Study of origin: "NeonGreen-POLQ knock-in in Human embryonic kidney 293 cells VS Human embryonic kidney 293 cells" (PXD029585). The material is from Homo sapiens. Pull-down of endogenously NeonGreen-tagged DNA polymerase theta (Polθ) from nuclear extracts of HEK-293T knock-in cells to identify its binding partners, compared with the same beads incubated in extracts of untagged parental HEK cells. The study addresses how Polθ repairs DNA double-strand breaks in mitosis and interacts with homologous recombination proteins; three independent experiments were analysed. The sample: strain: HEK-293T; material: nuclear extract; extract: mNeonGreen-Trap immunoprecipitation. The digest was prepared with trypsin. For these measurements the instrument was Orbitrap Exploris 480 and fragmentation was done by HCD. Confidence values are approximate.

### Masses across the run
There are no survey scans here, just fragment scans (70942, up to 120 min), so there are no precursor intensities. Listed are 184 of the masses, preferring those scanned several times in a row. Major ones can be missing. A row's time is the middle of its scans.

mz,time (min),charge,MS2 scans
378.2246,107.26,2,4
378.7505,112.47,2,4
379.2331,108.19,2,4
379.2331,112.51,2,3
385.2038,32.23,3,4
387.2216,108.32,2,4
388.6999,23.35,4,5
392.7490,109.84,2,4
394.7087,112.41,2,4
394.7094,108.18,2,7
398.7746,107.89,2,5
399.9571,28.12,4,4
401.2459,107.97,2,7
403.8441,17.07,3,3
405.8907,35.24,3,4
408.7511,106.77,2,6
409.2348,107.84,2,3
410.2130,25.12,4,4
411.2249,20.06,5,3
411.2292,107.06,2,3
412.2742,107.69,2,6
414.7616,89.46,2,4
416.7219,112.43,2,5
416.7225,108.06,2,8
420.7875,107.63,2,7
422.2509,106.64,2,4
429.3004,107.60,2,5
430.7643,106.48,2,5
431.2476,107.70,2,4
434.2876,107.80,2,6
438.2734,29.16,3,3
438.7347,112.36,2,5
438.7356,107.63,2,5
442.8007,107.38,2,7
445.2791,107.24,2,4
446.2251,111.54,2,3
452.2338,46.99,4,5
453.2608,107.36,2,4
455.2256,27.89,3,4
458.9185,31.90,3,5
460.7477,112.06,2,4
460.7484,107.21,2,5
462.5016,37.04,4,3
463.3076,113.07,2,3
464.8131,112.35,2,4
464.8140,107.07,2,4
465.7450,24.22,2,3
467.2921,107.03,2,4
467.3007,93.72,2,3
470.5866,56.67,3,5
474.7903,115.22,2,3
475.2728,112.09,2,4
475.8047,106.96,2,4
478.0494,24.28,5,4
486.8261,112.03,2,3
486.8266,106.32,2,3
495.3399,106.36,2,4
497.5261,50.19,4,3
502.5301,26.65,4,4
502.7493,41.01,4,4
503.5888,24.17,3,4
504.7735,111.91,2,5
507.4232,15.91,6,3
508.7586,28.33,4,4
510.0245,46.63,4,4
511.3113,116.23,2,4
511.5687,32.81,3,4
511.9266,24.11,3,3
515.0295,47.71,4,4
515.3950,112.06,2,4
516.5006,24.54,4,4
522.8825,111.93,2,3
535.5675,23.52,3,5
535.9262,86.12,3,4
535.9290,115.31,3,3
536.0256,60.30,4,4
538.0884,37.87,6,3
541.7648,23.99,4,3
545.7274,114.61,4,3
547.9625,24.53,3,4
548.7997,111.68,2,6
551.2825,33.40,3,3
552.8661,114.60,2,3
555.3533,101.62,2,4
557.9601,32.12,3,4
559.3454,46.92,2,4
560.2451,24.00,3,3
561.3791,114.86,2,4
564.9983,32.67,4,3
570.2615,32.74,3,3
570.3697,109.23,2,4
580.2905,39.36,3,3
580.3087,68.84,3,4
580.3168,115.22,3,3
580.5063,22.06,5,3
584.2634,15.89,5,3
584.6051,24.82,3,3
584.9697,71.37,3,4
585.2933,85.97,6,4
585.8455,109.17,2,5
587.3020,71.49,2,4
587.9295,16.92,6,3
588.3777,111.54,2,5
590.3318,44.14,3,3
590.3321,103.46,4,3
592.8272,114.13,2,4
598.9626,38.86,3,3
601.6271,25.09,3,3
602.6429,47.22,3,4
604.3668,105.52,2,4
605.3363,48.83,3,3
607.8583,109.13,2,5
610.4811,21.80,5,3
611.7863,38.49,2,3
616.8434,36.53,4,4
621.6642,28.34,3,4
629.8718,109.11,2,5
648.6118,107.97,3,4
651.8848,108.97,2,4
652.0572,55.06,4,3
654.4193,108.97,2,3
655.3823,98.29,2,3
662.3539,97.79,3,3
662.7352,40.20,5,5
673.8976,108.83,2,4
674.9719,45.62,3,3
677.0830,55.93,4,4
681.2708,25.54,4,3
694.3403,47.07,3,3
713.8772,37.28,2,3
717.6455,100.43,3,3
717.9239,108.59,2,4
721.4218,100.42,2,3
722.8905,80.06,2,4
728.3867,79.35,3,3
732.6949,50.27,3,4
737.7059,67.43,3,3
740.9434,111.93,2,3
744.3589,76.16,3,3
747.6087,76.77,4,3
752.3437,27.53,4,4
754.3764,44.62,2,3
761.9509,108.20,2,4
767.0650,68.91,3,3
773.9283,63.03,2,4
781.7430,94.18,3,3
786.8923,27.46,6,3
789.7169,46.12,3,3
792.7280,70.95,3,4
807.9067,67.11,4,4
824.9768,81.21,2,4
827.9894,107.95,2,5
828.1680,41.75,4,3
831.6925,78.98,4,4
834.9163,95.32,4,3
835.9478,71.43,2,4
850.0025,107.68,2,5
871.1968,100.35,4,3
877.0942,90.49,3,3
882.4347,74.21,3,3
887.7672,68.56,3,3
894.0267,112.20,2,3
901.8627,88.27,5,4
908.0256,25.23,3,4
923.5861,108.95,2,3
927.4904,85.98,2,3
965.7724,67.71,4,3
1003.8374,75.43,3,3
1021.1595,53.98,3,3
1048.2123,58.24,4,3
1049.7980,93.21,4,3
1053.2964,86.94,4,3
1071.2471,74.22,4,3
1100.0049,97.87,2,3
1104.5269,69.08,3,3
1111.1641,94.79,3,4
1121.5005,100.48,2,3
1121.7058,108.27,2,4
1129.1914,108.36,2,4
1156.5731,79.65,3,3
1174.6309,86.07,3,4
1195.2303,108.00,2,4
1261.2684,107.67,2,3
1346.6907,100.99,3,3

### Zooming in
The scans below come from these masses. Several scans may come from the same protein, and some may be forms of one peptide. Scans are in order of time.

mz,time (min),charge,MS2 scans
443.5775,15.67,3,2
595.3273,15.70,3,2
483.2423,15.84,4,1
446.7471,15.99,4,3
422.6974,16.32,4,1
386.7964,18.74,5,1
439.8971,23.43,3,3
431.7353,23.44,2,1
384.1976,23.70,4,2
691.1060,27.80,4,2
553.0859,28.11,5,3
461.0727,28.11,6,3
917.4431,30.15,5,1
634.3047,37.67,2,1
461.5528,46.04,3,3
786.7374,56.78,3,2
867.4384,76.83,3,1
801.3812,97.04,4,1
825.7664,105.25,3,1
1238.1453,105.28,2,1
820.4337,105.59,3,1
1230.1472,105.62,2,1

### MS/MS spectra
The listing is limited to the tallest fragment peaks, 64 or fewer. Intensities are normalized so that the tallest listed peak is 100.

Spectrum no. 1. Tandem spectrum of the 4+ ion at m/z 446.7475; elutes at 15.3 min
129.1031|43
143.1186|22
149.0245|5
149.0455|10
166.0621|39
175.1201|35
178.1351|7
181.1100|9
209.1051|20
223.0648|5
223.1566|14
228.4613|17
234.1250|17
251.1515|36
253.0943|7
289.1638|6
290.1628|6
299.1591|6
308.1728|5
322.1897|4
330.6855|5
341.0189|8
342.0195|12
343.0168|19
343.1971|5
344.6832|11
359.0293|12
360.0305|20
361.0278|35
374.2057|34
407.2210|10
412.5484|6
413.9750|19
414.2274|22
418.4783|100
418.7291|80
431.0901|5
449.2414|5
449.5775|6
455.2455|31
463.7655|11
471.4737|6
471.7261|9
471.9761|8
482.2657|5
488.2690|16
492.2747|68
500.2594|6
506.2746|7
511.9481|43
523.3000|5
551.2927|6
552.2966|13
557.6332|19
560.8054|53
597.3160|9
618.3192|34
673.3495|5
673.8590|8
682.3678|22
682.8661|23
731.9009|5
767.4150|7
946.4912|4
Best match: IHAVKDHGLQAPRADR
Probability correct: 0.99
Assignments: {"y1": 175.12, "HA-CO internal": 181.11, "HA internal": 209.11, "a2": 223.16, "b2": 251.15, "DH internal": 253.09, "y5-NH3^2": 299.16, "HAV internal": 308.17, "b3": 322.19, "VKD internal": 343.20, "y10^3": 374.21, "y7^2": 407.22, "y11^3": 412.55, "y15^4": 418.48, "y15^4+i": 418.73, "y12^3": 455.25, "y8^2": 463.77, "y13^3": 488.27, "y9^2": 492.27, "y4-NH3": 500.26, "y14^3": 511.95, "y10-NH3^2": 552.30, "y15^3": 557.63, "y10^2": 560.81, "y5-NH3": 597.32, "y11^2": 618.32, "y12-NH3^2": 673.86, "y12^2": 682.37, "y12^2+i": 682.87, "y13^2": 731.90, "y14^2": 767.42}

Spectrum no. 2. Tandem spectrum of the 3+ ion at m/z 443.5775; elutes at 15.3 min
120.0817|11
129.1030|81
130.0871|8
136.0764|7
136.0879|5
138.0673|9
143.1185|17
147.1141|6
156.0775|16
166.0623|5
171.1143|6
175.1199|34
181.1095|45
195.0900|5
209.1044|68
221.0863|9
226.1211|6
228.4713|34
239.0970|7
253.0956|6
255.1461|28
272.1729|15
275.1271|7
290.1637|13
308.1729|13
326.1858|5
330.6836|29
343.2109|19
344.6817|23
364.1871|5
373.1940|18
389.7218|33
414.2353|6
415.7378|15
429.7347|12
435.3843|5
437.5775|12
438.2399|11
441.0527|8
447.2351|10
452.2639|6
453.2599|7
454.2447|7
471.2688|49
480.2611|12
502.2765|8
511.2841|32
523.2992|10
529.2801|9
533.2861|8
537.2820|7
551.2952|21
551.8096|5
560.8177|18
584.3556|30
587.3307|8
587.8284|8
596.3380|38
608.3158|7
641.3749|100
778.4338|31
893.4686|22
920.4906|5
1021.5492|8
Best match: HAVKDHGLQAPR
Probability correct: 0.99
Assignments: {"AV-CO internal": 143.12, "AV internal": 171.11, "y1": 175.12, "a2": 181.11, "HG internal": 195.09, "b2": 209.10, "DH internal": 253.10, "y2-NH3": 255.15, "y2": 272.17, "b3-H2O": 290.16, "b3": 308.17, "y3-NH3": 326.19, "y3": 343.21, "b6^2": 344.68, "b7-H2O^2": 364.19, "b7^2": 373.19, "y7^2": 389.72, "AVKD internal": 414.24, "b8^2": 429.73, "parent-H2O^3": 437.58, "y8^2": 447.24, "y4-H2O": 453.26, "y4-NH3": 454.24, "y4": 471.27, "VKDH internal": 480.26, "y9-H2O^2": 502.28, "y9^2": 511.28, "a5": 523.30, "b10^2": 529.28, "b5-H2O": 533.29, "b5": 551.30, "y10-H2O^2": 551.81, "y10^2": 560.82, "y5": 584.36, "y11-H2O^2": 587.33, "y11-NH3^2": 587.83, "y11^2": 596.34, "y6": 641.37, "y7": 778.43, "y8": 893.47, "y9": 1021.55}

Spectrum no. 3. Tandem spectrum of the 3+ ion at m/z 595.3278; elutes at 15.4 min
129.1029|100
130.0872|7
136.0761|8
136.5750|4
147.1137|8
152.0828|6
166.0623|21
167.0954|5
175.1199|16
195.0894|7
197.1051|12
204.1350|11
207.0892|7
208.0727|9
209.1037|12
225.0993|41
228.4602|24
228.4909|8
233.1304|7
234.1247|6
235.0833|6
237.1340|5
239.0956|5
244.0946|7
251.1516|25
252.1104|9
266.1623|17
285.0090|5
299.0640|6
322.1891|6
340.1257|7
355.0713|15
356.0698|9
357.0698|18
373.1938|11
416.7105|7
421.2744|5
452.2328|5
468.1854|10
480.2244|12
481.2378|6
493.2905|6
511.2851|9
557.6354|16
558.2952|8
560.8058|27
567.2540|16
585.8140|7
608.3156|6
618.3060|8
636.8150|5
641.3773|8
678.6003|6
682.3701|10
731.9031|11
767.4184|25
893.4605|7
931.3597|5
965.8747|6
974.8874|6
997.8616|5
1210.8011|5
The same neutral mass as scan 1, in a different charge state and at about the same time. Recurring here: that scan's b2, b3, y1, y10^2, y12^2, y13^2, y14^2 and y15^3.
Best match: IHAVKDHGLQAPRADR
Probability correct: 0.90
Assignments: {"y1": 175.12, "b2": 251.15, "b3": 322.19, "y15^3": 557.64, "y10^2": 560.81, "y12^2": 682.37, "y13^2": 731.90, "y14^2": 767.42}

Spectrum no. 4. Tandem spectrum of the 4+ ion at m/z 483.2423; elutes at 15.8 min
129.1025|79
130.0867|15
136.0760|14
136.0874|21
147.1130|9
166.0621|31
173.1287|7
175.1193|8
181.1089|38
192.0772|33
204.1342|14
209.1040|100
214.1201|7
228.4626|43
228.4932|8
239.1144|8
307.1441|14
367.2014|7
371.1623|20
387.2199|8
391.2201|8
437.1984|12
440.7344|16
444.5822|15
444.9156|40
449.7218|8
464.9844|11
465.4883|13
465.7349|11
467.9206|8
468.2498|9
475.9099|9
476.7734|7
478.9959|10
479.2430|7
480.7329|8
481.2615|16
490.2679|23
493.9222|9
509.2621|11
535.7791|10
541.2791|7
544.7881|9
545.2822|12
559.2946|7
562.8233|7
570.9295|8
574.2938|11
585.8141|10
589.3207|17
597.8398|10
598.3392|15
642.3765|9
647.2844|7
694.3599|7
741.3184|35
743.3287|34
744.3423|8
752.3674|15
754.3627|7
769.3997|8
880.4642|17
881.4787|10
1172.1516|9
Best match: AHTVRHEEKVPCHVCGK
Probability correct: 0.99
Assignments: {"y1-H2O": 129.10, "y1-NH3": 130.09, "y1": 147.11, "a2": 181.11, "y2": 204.13, "b2": 209.10, "y3": 307.14, "VPCH internal": 437.20, "y16^4": 465.49, "y16^4+i": 465.73, "parent-NH3^4": 479.00, "parent-NH3^4+i": 479.24, "b8^2": 480.73, "b9-H2O^2": 535.78, "b9^2": 544.79, "b10-NH3^2": 585.81, "b12^2": 694.36, "y7": 743.33, "y13-H2O^2": 752.37, "b13-NH3^2": 754.36}

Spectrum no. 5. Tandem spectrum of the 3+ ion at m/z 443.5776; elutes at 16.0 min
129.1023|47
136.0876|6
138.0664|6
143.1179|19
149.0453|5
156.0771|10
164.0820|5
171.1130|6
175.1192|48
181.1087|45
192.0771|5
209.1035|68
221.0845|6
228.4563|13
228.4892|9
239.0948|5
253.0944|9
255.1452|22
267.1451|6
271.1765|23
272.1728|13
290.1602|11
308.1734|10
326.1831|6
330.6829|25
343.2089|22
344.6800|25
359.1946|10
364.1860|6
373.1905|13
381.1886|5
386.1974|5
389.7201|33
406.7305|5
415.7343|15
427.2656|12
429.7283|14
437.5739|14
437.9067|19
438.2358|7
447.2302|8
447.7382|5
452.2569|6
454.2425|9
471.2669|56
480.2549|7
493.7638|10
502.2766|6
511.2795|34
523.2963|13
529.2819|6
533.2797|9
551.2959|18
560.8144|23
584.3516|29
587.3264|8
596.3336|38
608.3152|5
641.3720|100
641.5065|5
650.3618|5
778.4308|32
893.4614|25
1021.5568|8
The same precursor as scan 2. Shared peaks include scan 2's y7, y7^2, y8, y8^2, y9, y9^2, y10^2 and y11^2.
Best match: HAVKDHGLQAPR
Probability correct: 0.99
Assignments: {"AV-CO internal": 143.12, "AV internal": 171.11, "y1": 175.12, "a2": 181.11, "b2": 209.10, "DH internal": 253.09, "y2-NH3": 255.15, "b5-H2O^2": 267.15, "y2": 272.17, "b3-H2O": 290.16, "b3": 308.17, "y3-NH3": 326.18, "y3": 343.21, "b6^2": 344.68, "b7-H2O^2": 364.19, "b7^2": 373.19, "KDH internal": 381.19, "y7^2": 389.72, "b8^2": 429.73, "parent-H2O^3": 437.57, "parent-NH3^3": 437.91, "y8^2": 447.23, "y4-NH3": 454.24, "y4": 471.27, "VKDH internal": 480.25, "b9^2": 493.76, "y9-H2O^2": 502.28, "y9^2": 511.28, "a5": 523.30, "b10^2": 529.28, "b5-H2O": 533.28, "b5": 551.30, "y10^2": 560.81, "y5": 584.35, "y11-H2O^2": 587.33, "y11^2": 596.33, "y6": 641.37, "y7": 778.43, "y8": 893.46, "y9": 1021.56}

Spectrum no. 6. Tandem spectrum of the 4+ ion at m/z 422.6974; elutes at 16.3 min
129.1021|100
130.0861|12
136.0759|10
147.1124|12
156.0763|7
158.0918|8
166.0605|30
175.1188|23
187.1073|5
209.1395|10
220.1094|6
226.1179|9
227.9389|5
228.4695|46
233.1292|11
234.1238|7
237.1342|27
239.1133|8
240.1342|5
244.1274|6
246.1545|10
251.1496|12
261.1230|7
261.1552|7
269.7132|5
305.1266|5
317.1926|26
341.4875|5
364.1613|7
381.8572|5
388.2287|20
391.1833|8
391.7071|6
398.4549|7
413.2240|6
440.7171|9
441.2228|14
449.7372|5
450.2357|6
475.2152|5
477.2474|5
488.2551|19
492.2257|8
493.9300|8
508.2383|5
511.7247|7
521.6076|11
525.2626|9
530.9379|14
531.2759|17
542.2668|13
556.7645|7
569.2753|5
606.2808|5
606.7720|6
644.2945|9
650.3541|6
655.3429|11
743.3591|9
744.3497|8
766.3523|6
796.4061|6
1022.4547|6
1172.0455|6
Best match: VHSQGPHHVCELCNK
Probability correct: 0.90
Assignments: {"y1-H2O": 129.10, "y1-NH3": 130.09, "y1": 147.11, "a2": 209.14, "b2": 237.13, "y2-NH3": 244.13, "y2": 261.16, "y3": 364.16, "b8^2": 440.72, "y4": 477.25, "b5-NH3": 492.23, "b7": 743.36}

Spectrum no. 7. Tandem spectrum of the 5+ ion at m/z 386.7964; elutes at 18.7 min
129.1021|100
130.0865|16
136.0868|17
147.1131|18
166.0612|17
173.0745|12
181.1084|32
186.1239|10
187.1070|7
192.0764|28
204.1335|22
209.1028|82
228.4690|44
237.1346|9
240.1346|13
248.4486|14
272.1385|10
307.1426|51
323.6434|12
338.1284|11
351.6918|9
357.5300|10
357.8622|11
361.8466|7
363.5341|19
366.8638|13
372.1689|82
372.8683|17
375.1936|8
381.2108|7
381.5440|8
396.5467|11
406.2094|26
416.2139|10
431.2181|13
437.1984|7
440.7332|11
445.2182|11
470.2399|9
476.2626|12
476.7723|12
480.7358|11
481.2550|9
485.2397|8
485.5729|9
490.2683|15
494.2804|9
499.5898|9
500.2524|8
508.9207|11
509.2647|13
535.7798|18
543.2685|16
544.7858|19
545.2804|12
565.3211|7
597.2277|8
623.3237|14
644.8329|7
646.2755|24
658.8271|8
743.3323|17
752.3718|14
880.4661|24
The same neutral mass as scan 4, in a different charge state, but 3 min later. Shared peaks include scan 4's b2, b8^2, b9^2, y1, y2, y3 and y7.
Best match: AHTVRHEEKVPCHVCGK
Probability correct: 0.99
Assignments: {"y1-H2O": 129.10, "y1-NH3": 130.09, "y1": 147.11, "a2": 181.11, "y2-H2O": 186.12, "y2-NH3": 187.11, "y2": 204.13, "b2": 209.10, "HV internal": 237.13, "y7^3": 248.45, "y5^2": 272.14, "y3": 307.14, "y6^2": 323.64, "PCH internal": 338.13, "b6^2": 351.69, "y7^2": 372.17, "b10^3": 396.55, "y4": 406.21, "b7^2": 416.21, "VPCH internal": 437.20, "b8^2": 480.74, "HTVR internal": 494.28, "b13^3": 508.92, "b9-H2O^2": 535.78, "y5": 543.27, "b9^2": 544.79, "b5": 565.32, "PCHVCG internal": 597.23, "y6": 646.28, "y7": 743.33, "y13-H2O^2": 752.37}

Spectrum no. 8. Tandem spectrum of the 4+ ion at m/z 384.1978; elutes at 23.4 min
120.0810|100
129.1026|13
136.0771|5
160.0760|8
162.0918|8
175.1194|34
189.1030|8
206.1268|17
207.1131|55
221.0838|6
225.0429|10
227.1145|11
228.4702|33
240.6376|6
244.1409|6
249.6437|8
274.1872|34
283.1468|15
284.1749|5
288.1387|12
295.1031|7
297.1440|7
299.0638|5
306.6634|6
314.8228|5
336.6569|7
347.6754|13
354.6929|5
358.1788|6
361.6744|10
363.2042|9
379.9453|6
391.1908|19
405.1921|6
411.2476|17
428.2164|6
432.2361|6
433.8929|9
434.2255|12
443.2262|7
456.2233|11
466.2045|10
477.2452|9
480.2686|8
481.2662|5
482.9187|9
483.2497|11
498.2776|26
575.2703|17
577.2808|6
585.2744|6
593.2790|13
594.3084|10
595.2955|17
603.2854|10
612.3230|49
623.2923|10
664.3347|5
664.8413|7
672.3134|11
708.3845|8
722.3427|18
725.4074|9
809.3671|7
Best match: SFSRPD(-h2o)HLNSHVR
Probability correct: 0.30
Other contenders: S(-h2o)FSRPDHLNSHVR (0.30); SFS(-h2o)RPDHLNSHVR (0.30)
Assignments (first sequence): {"imm(F)": 120.08, "y1": 175.12, "y3^2": 206.13, "a2": 207.11, "y4-H2O^2": 240.64, "SR internal": 244.14, "y4^2": 249.64, "y2": 274.19, "y5^2": 306.66, "b6^2": 336.66, "y6-NH3^2": 354.69, "y6^2": 363.20, "parent-NH3^4": 379.95, "b7^2": 405.19, "y3": 411.25, "y11^3": 433.89, "y11^3+i": 434.23, "y4-H2O": 480.27, "y12^3": 482.92, "y12^3+i": 483.25, "y4": 498.28, "y5-H2O": 594.31, "y5-NH3": 595.30, "y5": 612.32, "b6": 672.31, "y6-NH3": 708.38, "y6": 725.41, "b7": 809.37}

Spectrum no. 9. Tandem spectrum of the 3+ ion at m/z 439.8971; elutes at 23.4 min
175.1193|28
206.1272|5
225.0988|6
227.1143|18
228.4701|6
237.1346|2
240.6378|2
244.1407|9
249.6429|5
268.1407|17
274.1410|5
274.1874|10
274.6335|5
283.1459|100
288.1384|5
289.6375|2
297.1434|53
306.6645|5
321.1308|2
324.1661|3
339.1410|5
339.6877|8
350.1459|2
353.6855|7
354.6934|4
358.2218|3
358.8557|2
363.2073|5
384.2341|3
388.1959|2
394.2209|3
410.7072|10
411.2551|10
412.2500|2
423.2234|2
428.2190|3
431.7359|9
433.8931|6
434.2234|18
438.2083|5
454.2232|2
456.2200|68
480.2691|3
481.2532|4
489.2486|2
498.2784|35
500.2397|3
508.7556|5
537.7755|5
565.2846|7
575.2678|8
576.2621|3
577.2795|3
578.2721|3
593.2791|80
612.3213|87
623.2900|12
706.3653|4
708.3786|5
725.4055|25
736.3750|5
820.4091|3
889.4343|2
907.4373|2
Best match: SRPDHLNSHVR
Probability correct: 0.99
Assignments: {"y1": 175.12, "y3^2": 206.13, "SH internal": 225.10, "b2-NH3": 227.11, "HV internal": 237.13, "y4-H2O^2": 240.64, "b2": 244.14, "y4^2": 249.64, "y2": 274.19, "b5-H2O^2": 288.14, "b5^2": 297.14, "y5^2": 306.66, "NSH-H2O internal": 321.13, "b3-NH3": 324.17, "NSH internal": 339.14, "PDH internal": 350.15, "b6^2": 353.69, "y6-NH3^2": 354.69, "y9^3": 358.86, "y6^2": 363.21, "y3-NH3": 394.22, "b7^2": 410.71, "y7-NH3^2": 423.22, "y7^2": 431.74, "parent-H2O^3": 433.89, "parent-NH3^3": 434.22, "b4-H2O": 438.21, "b8^2": 454.22, "b4": 456.22, "y4-H2O": 480.27, "y4-NH3": 481.25, "y8^2": 489.25, "y4": 498.28, "y9^2": 537.78, "a5": 565.28, "b5-H2O": 575.27, "b5": 593.28, "y5": 612.32, "b6": 706.37, "y6-NH3": 708.38, "y6": 725.41, "b7": 820.41, "b8-H2O": 889.43, "b8": 907.44}

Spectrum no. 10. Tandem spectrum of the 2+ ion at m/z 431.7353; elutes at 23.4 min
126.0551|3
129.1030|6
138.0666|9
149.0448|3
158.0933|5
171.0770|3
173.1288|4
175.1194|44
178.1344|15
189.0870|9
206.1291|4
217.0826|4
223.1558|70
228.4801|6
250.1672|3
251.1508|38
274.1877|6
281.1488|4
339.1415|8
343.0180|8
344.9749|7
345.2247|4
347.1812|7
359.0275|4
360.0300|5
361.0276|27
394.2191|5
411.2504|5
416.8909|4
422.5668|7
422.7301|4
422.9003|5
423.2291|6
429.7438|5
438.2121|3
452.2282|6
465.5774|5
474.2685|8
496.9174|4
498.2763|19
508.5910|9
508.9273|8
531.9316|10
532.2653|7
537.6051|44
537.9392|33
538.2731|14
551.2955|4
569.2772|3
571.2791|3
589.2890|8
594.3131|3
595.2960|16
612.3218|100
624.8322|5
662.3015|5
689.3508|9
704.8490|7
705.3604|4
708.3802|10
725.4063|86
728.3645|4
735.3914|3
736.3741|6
Against scan 9, this peptide measures about 455.21 Da lighter. The peaks in common include scan 9's y1, y2, y4, y5 and y6. Moved by the same mass: that scan's b6 to 251.15 (b2 here), b8 to 452.23 (b4 here).
Best match: HLNSHVR
Probability correct: 0.99
Assignments: {"y1-NH3": 158.09, "y1": 175.12, "a2": 223.16, "b2": 251.15, "y2": 274.19, "NSH internal": 339.14, "b3-H2O": 347.18, "y3-NH3": 394.22, "y3": 411.25, "parent-H2O^2": 422.73, "NSHV internal": 438.21, "b4": 452.23, "y4": 498.28, "b5-H2O": 571.28, "b5": 589.29, "y5-H2O": 594.31, "y5-NH3": 595.30, "y5": 612.32, "y6-NH3": 708.38, "y6": 725.41}

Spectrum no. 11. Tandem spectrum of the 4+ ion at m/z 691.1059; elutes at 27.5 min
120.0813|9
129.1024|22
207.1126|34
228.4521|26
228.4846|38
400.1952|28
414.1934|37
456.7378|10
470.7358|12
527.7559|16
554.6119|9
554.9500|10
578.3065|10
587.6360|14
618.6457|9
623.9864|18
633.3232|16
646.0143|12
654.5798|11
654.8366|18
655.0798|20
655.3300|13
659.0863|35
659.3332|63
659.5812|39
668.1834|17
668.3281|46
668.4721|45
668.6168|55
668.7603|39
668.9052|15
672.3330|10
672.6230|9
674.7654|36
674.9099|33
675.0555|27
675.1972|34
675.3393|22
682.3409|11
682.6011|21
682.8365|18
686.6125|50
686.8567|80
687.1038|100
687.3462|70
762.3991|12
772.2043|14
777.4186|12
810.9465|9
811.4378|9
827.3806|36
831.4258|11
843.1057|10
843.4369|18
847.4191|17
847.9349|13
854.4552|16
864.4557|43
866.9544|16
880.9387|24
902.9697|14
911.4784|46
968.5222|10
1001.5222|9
Best match: SFSRPDHLNSHVRQVHSTERPFK
Probability correct: 0.90
Assignments: {"imm(F)": 120.08, "y1-H2O": 129.10, "a2": 207.11, "b7^2": 414.19, "b8^2": 470.74, "b9^2": 527.76, "b14^3": 554.61, "b14^3+i": 554.95, "b15^3": 587.64, "b16^3": 633.32, "parent-NH3^4": 686.86, "parent-NH3^4+i": 687.10, "y6": 777.42, "y13^2": 810.95, "b7": 827.38, "b14^2": 831.43, "y21^3": 843.11, "y21^3+i": 843.44, "y14^2": 854.46, "y7": 864.46, "y15-NH3^2": 902.97, "y15^2": 911.48, "y8": 1001.52}

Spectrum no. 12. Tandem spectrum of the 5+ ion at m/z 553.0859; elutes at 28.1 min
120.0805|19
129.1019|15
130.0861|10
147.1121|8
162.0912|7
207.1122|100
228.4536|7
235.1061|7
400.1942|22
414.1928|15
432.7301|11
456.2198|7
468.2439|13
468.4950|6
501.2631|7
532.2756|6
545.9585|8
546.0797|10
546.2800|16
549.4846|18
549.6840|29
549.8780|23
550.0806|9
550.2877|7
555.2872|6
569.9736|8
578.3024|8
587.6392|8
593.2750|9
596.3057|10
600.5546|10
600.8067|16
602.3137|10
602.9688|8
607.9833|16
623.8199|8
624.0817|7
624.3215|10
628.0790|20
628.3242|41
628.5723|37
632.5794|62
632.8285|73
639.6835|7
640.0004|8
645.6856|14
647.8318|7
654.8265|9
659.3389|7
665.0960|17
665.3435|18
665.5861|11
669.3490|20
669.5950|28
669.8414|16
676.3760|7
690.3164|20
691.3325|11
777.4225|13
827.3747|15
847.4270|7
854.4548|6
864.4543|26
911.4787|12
Same neutral mass as scan 11, in a different charge state. Shared peaks include that scan's b7, b7^2, b15^3, y6, y7, y14^2 and y15^2.
Best match: SFSRPDHLNSHVRQVHSTERPFK
Probability correct: 0.90
Assignments: {"imm(F)": 120.08, "y1-H2O": 129.10, "y1-NH3": 130.09, "y1": 147.11, "a2": 207.11, "b2": 235.11, "b7^2": 414.19, "y7^2": 432.73, "SRPD internal": 456.22, "y8^2": 501.26, "parent-H2O^5": 549.48, "parent-NH3^5": 549.68, "y14^3": 569.97, "b15^3": 587.64, "y15^3": 607.98, "y16^3": 645.69, "y5-NH3": 659.34, "y5": 676.38, "b6": 690.32, "y6": 777.42, "b7": 827.37, "y7-NH3": 847.43, "y14^2": 854.45, "y7": 864.45, "y15^2": 911.48}

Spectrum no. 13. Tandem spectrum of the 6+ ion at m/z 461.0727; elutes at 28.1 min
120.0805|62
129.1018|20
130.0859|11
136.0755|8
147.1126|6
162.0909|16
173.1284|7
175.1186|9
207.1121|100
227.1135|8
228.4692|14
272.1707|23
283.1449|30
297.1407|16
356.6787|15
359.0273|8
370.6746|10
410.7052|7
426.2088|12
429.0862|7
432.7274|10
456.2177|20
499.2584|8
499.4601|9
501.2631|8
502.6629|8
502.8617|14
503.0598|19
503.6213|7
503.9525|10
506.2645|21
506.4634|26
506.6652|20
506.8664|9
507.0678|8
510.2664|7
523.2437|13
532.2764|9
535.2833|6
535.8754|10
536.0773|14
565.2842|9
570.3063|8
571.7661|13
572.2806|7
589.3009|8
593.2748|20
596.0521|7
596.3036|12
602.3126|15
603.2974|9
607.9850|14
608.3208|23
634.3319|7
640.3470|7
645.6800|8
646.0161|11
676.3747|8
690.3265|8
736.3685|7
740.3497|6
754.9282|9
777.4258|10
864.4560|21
The same neutral mass as scan 12, at another charge and at about the same time. Shared peaks include scan 12's y1, y5, y6, y7, y7^2, y8^2, y15^3 and y16^3.
Best match: SFSRPDHLNSHVRQVHSTERPFK
Probability correct: 0.90
Assignments: {"imm(F)": 120.08, "y1-H2O": 129.10, "y1-NH3": 130.09, "y1": 147.11, "a2": 207.11, "y7^2": 432.73, "SRPD internal": 456.22, "y8^2": 501.26, "y15^3": 607.99, "y15^3+i": 608.32, "y16^3": 645.68, "y16^3+i": 646.02, "y5": 676.37, "b6": 690.33, "y6": 777.43, "y7": 864.46}

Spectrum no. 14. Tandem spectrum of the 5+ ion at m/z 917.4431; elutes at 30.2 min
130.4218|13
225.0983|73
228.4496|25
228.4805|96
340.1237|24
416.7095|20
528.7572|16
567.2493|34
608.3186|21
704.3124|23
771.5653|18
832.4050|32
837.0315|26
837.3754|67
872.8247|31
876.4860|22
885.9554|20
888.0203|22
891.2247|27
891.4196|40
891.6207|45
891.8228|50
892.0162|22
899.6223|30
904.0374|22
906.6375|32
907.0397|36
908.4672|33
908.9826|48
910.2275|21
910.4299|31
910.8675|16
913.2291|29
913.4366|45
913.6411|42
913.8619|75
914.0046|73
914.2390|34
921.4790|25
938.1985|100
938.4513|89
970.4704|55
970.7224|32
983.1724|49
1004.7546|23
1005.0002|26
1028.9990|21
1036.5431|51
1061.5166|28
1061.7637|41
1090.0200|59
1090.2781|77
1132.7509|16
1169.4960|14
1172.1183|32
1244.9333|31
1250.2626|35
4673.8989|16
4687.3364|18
Best match: SHDGAVHKPYNCSHCGKSFSRPDHLNSHVRQVHSTERPFK isolated at M+1
Probability correct: 0.55
Assignments: {"b2": 225.10, "b3": 340.12, "b8^2": 416.71, "b6": 567.25, "b7": 704.31, "b8": 832.41, "parent-H2O^5": 913.64, "y17^2": 1036.54}

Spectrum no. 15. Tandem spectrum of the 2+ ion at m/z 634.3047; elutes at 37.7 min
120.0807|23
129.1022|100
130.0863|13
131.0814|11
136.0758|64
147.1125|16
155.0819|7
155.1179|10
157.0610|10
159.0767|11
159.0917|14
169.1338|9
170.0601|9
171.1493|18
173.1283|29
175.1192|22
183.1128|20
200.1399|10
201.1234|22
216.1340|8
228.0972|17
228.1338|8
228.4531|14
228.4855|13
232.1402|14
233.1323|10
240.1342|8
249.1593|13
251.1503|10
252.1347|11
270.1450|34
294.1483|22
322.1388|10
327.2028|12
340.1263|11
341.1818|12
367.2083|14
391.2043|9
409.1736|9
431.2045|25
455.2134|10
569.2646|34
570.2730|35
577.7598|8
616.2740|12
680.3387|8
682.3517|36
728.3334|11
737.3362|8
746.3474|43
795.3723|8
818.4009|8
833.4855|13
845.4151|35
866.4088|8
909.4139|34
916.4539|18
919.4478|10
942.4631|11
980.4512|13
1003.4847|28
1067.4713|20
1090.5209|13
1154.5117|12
Best match: LSSAYISDHM(ox)K
Probability correct: 0.99
Assignments: {"y1-H2O": 129.10, "y1-NH3": 130.09, "imm(Y)": 136.08, "y1": 147.11, "a2": 173.13, "b2-H2O": 183.11, "b2": 201.12, "b3-H2O": 270.15, "y2": 294.15, "SAY internal": 322.14, "SDH internal": 340.13, "b4-H2O": 341.18, "y3-CH4SO": 367.21, "SSAY internal": 409.17, "y3": 431.20, "y7^2": 455.21, "y5-CH4SO": 569.26, "y10^2": 577.76, "y6-CH4SO": 682.35, "y6-H2O": 728.33, "y6": 746.35, "y7-CH4SO": 845.42, "y7": 909.41, "y8-CH4SO": 916.45, "y8": 980.45, "y9-CH4SO": 1003.48, "y9": 1067.47, "y10-CH4SO": 1090.52, "y10": 1154.51}

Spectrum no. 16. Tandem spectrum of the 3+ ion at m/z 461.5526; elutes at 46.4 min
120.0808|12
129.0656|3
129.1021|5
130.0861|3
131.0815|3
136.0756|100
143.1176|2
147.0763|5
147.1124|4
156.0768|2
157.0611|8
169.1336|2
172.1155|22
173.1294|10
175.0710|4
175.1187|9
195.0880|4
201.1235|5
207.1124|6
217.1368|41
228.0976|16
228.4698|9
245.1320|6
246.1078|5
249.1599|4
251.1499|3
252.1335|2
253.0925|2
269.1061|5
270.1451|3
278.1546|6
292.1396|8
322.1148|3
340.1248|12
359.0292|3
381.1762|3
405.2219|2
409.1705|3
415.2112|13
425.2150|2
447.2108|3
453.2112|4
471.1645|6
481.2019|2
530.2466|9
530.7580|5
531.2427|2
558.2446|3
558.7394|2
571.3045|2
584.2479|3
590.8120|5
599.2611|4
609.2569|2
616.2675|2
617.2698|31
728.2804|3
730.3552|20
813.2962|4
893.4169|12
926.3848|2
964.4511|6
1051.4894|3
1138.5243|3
Best match: MLSSAYISDHMK
Probability correct: 0.99
Assignments: {"y1-H2O": 129.10, "y1-NH3": 130.09, "imm(Y)": 136.08, "SS-CO internal": 147.08, "y1": 147.11, "SS-H2O internal": 157.06, "LS-CO internal": 173.13, "SS internal": 175.07, "LS internal": 201.12, "a2": 217.14, "SSA-H2O internal": 228.10, "b2": 245.13, "SSA internal": 246.11, "DH internal": 253.09, "HM internal": 269.11, "y2": 278.15, "SDH-H2O internal": 322.11, "SDH internal": 340.12, "SSAY internal": 409.17, "y3": 415.21, "y7^2": 447.21, "ISDH internal": 453.21, "SDHM internal": 471.16, "y4": 530.25, "y5-H2O": 599.26, "y5": 617.27, "y6": 730.36, "y7": 893.42, "y8": 964.45, "y9": 1051.49, "y10": 1138.52}

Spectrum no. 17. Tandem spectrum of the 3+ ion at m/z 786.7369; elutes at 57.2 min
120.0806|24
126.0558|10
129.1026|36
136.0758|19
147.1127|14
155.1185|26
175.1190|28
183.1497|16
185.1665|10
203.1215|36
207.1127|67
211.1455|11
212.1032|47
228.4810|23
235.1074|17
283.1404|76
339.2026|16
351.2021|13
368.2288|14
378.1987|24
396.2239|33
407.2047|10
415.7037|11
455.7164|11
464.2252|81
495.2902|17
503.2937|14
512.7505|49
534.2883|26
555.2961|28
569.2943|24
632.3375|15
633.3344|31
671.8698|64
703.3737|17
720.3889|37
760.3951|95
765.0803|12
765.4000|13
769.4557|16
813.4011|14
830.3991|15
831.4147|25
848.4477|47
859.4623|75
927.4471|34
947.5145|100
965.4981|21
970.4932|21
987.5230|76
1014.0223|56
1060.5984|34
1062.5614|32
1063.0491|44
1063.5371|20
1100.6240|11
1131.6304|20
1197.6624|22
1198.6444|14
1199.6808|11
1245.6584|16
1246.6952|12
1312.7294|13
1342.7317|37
Best match: SFPPPQGHAQNPLQVGAELQSR
Probability correct: 0.99
Assignments: {"imm(F)": 120.08, "y1": 175.12, "a2": 207.11, "b2": 235.11, "PQG internal": 283.14, "PLQ internal": 339.20, "b8-H2O^2": 415.70, "PLQVG internal": 495.29, "y4": 503.29, "y5": 632.34, "y6": 703.37, "y13^2": 720.39, "y7": 760.40, "b8-H2O": 830.40, "y8": 859.46, "y18^2": 965.50, "y9-NH3": 970.49, "y9": 987.52, "y19^2": 1014.02, "y20^2": 1062.56, "y11": 1197.66}

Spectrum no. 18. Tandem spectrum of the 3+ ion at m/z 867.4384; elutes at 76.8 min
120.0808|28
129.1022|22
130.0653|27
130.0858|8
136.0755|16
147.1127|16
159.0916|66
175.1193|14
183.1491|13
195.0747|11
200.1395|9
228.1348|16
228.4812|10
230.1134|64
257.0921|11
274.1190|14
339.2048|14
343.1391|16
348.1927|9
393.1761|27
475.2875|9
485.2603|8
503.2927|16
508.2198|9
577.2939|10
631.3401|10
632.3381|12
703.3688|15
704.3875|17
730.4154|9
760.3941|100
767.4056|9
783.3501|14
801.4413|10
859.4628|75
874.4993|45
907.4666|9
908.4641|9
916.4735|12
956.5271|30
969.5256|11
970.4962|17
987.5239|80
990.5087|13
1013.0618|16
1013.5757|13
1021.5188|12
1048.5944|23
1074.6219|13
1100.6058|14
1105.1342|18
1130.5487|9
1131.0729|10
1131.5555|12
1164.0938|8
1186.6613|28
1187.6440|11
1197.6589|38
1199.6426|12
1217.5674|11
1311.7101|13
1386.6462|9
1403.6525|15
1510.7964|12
Best match: WSSFIFQGHAQNPLQVGAELQSR
Probability correct: 0.99
Assignments: {"imm(F)": 120.08, "imm(W)": 159.09, "y1": 175.12, "QV-CO internal": 200.14, "QV internal": 228.13, "b2": 274.12, "PLQ internal": 339.20, "b3-H2O": 343.14, "SFI internal": 348.19, "y9-H2O^2": 485.26, "y4": 503.29, "b4": 508.22, "y5": 632.34, "y6": 703.37, "y7": 760.39, "y8": 859.46, "y17-NH3^2": 908.46, "y9-NH3": 970.50, "y9": 987.52, "y18^2": 990.51, "y10": 1100.61, "y21^2": 1164.09, "y11": 1197.66, "y12": 1311.71, "b12": 1403.65, "y14": 1510.80}

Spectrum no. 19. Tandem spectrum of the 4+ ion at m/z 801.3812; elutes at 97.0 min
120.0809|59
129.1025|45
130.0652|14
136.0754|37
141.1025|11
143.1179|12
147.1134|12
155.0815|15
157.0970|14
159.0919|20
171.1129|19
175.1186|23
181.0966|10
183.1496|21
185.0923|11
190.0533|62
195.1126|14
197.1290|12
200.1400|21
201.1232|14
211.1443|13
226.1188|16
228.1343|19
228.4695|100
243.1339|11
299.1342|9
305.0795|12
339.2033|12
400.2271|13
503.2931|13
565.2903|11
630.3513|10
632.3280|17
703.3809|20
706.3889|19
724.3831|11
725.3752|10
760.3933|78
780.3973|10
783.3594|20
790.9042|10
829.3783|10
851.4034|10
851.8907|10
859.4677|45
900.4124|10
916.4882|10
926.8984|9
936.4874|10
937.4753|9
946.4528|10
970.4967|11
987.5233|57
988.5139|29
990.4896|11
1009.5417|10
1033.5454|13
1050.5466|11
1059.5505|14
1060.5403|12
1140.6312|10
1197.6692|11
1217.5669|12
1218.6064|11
Compared with scan 18, the neutral mass is about 602.20 Da heavier. The peaks in common include scan 18's y4, y5, y6, y7, y8, y9, y11 and y18^2.
Best match: (ac)-M(ox)DPSNWSSFIFQGHAQNPLQVGAELQSR
Probability correct: 0.90
Assignments: {"imm(F)": 120.08, "imm(W)": 159.09, "y1": 175.12, "b1": 190.05, "VGA internal": 228.13, "PSN internal": 299.13, "b2": 305.08, "PLQ internal": 339.20, "y4": 503.29, "y5": 632.33, "y6": 703.38, "y7": 760.39, "y8": 859.47, "y9-NH3": 970.50, "y9": 987.52, "y18^2": 990.49, "y11": 1197.67}

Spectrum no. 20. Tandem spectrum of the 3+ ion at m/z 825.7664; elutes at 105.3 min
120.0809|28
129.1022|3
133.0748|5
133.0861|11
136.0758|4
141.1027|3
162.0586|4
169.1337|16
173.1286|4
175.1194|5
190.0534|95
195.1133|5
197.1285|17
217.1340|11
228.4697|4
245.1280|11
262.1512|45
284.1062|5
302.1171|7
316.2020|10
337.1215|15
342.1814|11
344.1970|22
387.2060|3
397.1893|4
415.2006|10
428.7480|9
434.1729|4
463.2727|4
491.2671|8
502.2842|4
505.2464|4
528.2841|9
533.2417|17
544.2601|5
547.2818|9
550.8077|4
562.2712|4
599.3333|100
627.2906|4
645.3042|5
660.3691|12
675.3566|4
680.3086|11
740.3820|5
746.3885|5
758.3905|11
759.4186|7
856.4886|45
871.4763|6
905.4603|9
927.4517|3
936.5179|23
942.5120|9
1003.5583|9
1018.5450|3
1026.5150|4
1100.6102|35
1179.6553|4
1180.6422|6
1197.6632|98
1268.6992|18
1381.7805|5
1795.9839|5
Best match: (ac)-M(ox)FPVFPCTLLAPPFPVLGLDSR
Probability correct: 0.99
Assignments: {"imm(F)": 120.08, "a1": 162.06, "PV-CO internal": 169.13, "y1": 175.12, "b1": 190.05, "PP internal": 195.11, "PV internal": 197.13, "y2-NH3": 245.13, "y2": 262.15, "PCT-H2O internal": 284.11, "PCT internal": 302.12, "b2": 337.12, "PPF internal": 342.18, "FPV internal": 344.20, "PCTL internal": 415.20, "y8^2": 428.75, "b3": 434.17, "FPVF internal": 491.27, "y9^2": 502.28, "a4": 505.25, "PCTLL internal": 528.28, "b4": 533.24, "PVFPC internal": 544.26, "y5": 547.28, "y10^2": 550.81, "y11^2": 599.33, "PVFPCT internal": 645.30, "y6": 660.37, "b5": 680.31, "y8": 856.49, "y9": 1003.56, "y10": 1100.61, "y11-H2O": 1179.66, "y11-NH3": 1180.64, "y11": 1197.66, "y12": 1268.70, "y13": 1381.78, "y17": 1795.98}

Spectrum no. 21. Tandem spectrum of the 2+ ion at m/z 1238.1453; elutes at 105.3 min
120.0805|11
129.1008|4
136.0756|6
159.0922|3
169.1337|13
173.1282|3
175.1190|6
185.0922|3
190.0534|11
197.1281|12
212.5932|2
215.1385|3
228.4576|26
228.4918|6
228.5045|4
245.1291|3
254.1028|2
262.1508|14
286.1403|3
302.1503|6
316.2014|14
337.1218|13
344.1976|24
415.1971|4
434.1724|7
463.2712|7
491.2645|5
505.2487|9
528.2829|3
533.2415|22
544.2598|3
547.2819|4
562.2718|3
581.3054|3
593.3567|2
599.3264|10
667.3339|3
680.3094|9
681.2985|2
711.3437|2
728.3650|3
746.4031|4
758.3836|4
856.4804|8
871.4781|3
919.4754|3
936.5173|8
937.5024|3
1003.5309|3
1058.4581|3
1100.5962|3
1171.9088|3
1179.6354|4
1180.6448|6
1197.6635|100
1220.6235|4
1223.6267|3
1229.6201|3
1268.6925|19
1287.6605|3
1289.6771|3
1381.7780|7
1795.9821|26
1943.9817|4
The same neutral mass as scan 20, in a different charge state and at about the same time. Shared peaks include that scan's y5, y8, y10, y11, y11^2, y12, y13 and y17.
Best match: (ac)-M(ox)FPVFPCTLLAPPFPVLGLDSR
Probability correct: 0.99
Assignments: {"imm(F)": 120.08, "PV-CO internal": 169.13, "y1": 175.12, "b1": 190.05, "PV internal": 197.13, "TL internal": 215.14, "y2-NH3": 245.13, "y2": 262.15, "GLD internal": 286.14, "b2": 337.12, "FPV internal": 344.20, "PCTL internal": 415.20, "b3": 434.17, "FPVF internal": 491.26, "a4": 505.25, "PCTLL internal": 528.28, "b4": 533.24, "PVFPC internal": 544.26, "y5": 547.28, "y11^2": 599.33, "b5": 680.31, "y8": 856.48, "y10": 1100.60, "y11-H2O": 1179.64, "y11-NH3": 1180.64, "y11": 1197.66, "parent-NH3^2": 1229.62, "y12": 1268.69, "y13": 1381.78, "y17": 1795.98}

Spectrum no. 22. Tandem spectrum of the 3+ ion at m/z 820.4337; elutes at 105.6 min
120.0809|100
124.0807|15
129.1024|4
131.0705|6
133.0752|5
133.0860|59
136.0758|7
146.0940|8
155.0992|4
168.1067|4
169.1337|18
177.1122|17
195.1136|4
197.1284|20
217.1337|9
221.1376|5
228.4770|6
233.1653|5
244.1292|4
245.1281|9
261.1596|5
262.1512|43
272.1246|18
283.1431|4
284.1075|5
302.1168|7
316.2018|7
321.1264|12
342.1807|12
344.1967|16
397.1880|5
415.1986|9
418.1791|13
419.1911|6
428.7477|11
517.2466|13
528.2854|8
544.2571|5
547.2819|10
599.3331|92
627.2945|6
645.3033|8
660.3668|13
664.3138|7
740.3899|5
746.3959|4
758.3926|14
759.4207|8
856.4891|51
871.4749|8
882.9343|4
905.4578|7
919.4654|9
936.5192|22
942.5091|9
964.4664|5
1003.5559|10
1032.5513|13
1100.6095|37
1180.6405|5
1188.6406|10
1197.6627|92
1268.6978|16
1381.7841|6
Against scan 21, the neutral mass is about 16.00 Da lighter. The peaks in common include that scan's y2, y5, y8, y10, y11, y11^2, y12 and y13. Moved by the same mass: scan 21's b2 to 321.13, b3 to 418.18, b4 to 517.25, b5 to 664.31.
Best match: (ac)-MFPVFPCTLLAPPFPVLGLDSR
Probability correct: 0.99
Assignments: {"imm(F)": 120.08, "PV-CO internal": 169.13, "PP internal": 195.11, "PV internal": 197.13, "FP-CO internal": 217.13, "FP internal": 245.13, "y2": 262.15, "PCT-H2O internal": 284.11, "PCT internal": 302.12, "b2": 321.13, "PPF internal": 342.18, "FPV internal": 344.20, "PCTL internal": 415.20, "b3": 418.18, "y8^2": 428.75, "b4": 517.25, "PCTLL internal": 528.29, "PVFPC internal": 544.26, "y5": 547.28, "y11^2": 599.33, "PVFPCT internal": 645.30, "y6": 660.37, "b5": 664.31, "y8": 856.49, "y9": 1003.56, "y10": 1100.61, "y11-NH3": 1180.64, "y11": 1197.66, "y12": 1268.70, "y13": 1381.78}
Another precursor seems to contribute: DGVFLYFEDNAGVIVNNKGEMK (3+), giving b3 272.12, b4 419.19, y8 919.47, y9 1032.55, y11 1188.64

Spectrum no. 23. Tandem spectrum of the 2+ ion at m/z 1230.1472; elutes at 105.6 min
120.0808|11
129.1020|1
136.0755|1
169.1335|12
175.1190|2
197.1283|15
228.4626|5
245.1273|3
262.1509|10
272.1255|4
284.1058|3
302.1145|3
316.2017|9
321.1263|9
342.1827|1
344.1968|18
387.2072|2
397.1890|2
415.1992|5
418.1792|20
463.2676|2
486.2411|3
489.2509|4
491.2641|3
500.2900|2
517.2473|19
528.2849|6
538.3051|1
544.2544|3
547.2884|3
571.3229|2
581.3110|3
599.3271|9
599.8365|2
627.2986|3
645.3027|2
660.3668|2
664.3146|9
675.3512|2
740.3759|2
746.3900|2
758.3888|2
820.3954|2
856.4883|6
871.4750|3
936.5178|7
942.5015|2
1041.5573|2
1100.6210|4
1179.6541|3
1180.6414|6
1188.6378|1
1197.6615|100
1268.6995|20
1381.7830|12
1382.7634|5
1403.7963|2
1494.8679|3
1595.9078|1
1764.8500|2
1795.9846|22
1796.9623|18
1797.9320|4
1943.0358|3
Same neutral mass as scan 22, at another charge and at about the same time. The peaks in common include that scan's b5, y2, y5, y6, y8, y11, y12 and y13.
Best match: (ac)-MFPVFPCTLLAPPFPVLGLDSR
Probability correct: 0.99
Assignments: {"imm(F)": 120.08, "PV-CO internal": 169.13, "y1": 175.12, "PV internal": 197.13, "y2-NH3": 245.13, "y2": 262.15, "PCT-H2O internal": 284.11, "PCT internal": 302.11, "b2": 321.13, "PPF internal": 342.18, "FPV internal": 344.20, "PCTL internal": 415.20, "b3": 418.18, "a4": 489.25, "FPVF internal": 491.26, "b4": 517.25, "PCTLL internal": 528.28, "PPFPV internal": 538.31, "PVFPC internal": 544.25, "y5": 547.29, "PVFPCT internal": 645.30, "y6": 660.37, "b5": 664.31, "y8": 856.49, "y11-H2O": 1179.65, "y11-NH3": 1180.64, "y11": 1197.66, "y12": 1268.70, "y13": 1381.78, "y14": 1494.87, "y15": 1595.91, "y17": 1795.98, "y18": 1943.04}

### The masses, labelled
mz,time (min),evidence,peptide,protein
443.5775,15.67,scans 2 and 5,HAVKDHGLQAPR,MAZ
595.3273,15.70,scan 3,IHAVKDHGLQAPRADR,MAZ
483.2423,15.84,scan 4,AHTVRHEEKVPCHVCGK,MAZ (or a close relative)
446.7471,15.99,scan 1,IHAVKDHGLQAPRADR,MAZ
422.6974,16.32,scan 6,VHSQGPHHVCELCNK,MAZ (or a close relative)
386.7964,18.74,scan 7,AHTVRHEEKVPCHVCGK,MAZ (or a close relative)
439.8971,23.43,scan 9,SRPDHLNSHVR,MAZ (or a close relative)
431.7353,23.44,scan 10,HLNSHVR,MAZ (or a close relative)
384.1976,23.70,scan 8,SFSRPD(-h2o)HLNSHVR (site uncertain),MAZ (or a close relative)
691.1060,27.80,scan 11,SFSRPDHLNSHVRQVHSTERPFK,MAZ (or a close relative)
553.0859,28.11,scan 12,SFSRPDHLNSHVRQVHSTERPFK,MAZ (or a close relative)
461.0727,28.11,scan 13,SFSRPDHLNSHVRQVHSTERPFK,MAZ (or a close relative)
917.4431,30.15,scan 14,SHDGAVHKPYNCSHCGKSFSRPDHLNSHVRQVHSTERPFK isolated at M+1 (uncertain),"MAZ (or a close relative), if the peptide is right"
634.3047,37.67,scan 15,LSSAYISDHM(ox)K,MAZ (or a close relative)
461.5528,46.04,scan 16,MLSSAYISDHMK,MAZ (or a close relative)
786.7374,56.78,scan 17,SFPPPQGHAQNPLQVGAELQSR,MAZ (or a close relative)
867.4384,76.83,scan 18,WSSFIFQGHAQNPLQVGAELQSR,a variant or close relative of MAZ
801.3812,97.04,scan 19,(ac)-M(ox)DPSNWSSFIFQGHAQNPLQVGAELQSR,a variant or close relative of MAZ
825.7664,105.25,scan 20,(ac)-M(ox)FPVFPCTLLAPPFPVLGLDSR,MAZ (or a close relative)
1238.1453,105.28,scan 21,(ac)-M(ox)FPVFPCTLLAPPFPVLGLDSR,MAZ (or a close relative)
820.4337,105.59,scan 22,(ac)-MFPVFPCTLLAPPFPVLGLDSR,MAZ (or a close relative)
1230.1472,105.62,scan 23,(ac)-MFPVFPCTLLAPPFPVLGLDSR,MAZ (or a close relative)

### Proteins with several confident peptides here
- Scans 1, 2, 3, 4, 5, 6, 7, 8, 9, 10, 11, 12, 13, 15, 16, 17, 18, 19, 20, 21, 22 and 23: 14 peptides of Isoform 2 of Myc-associated zinc finger protein (MAZ, P56270-2) or of its close relatives. Scan 14 may belong here too.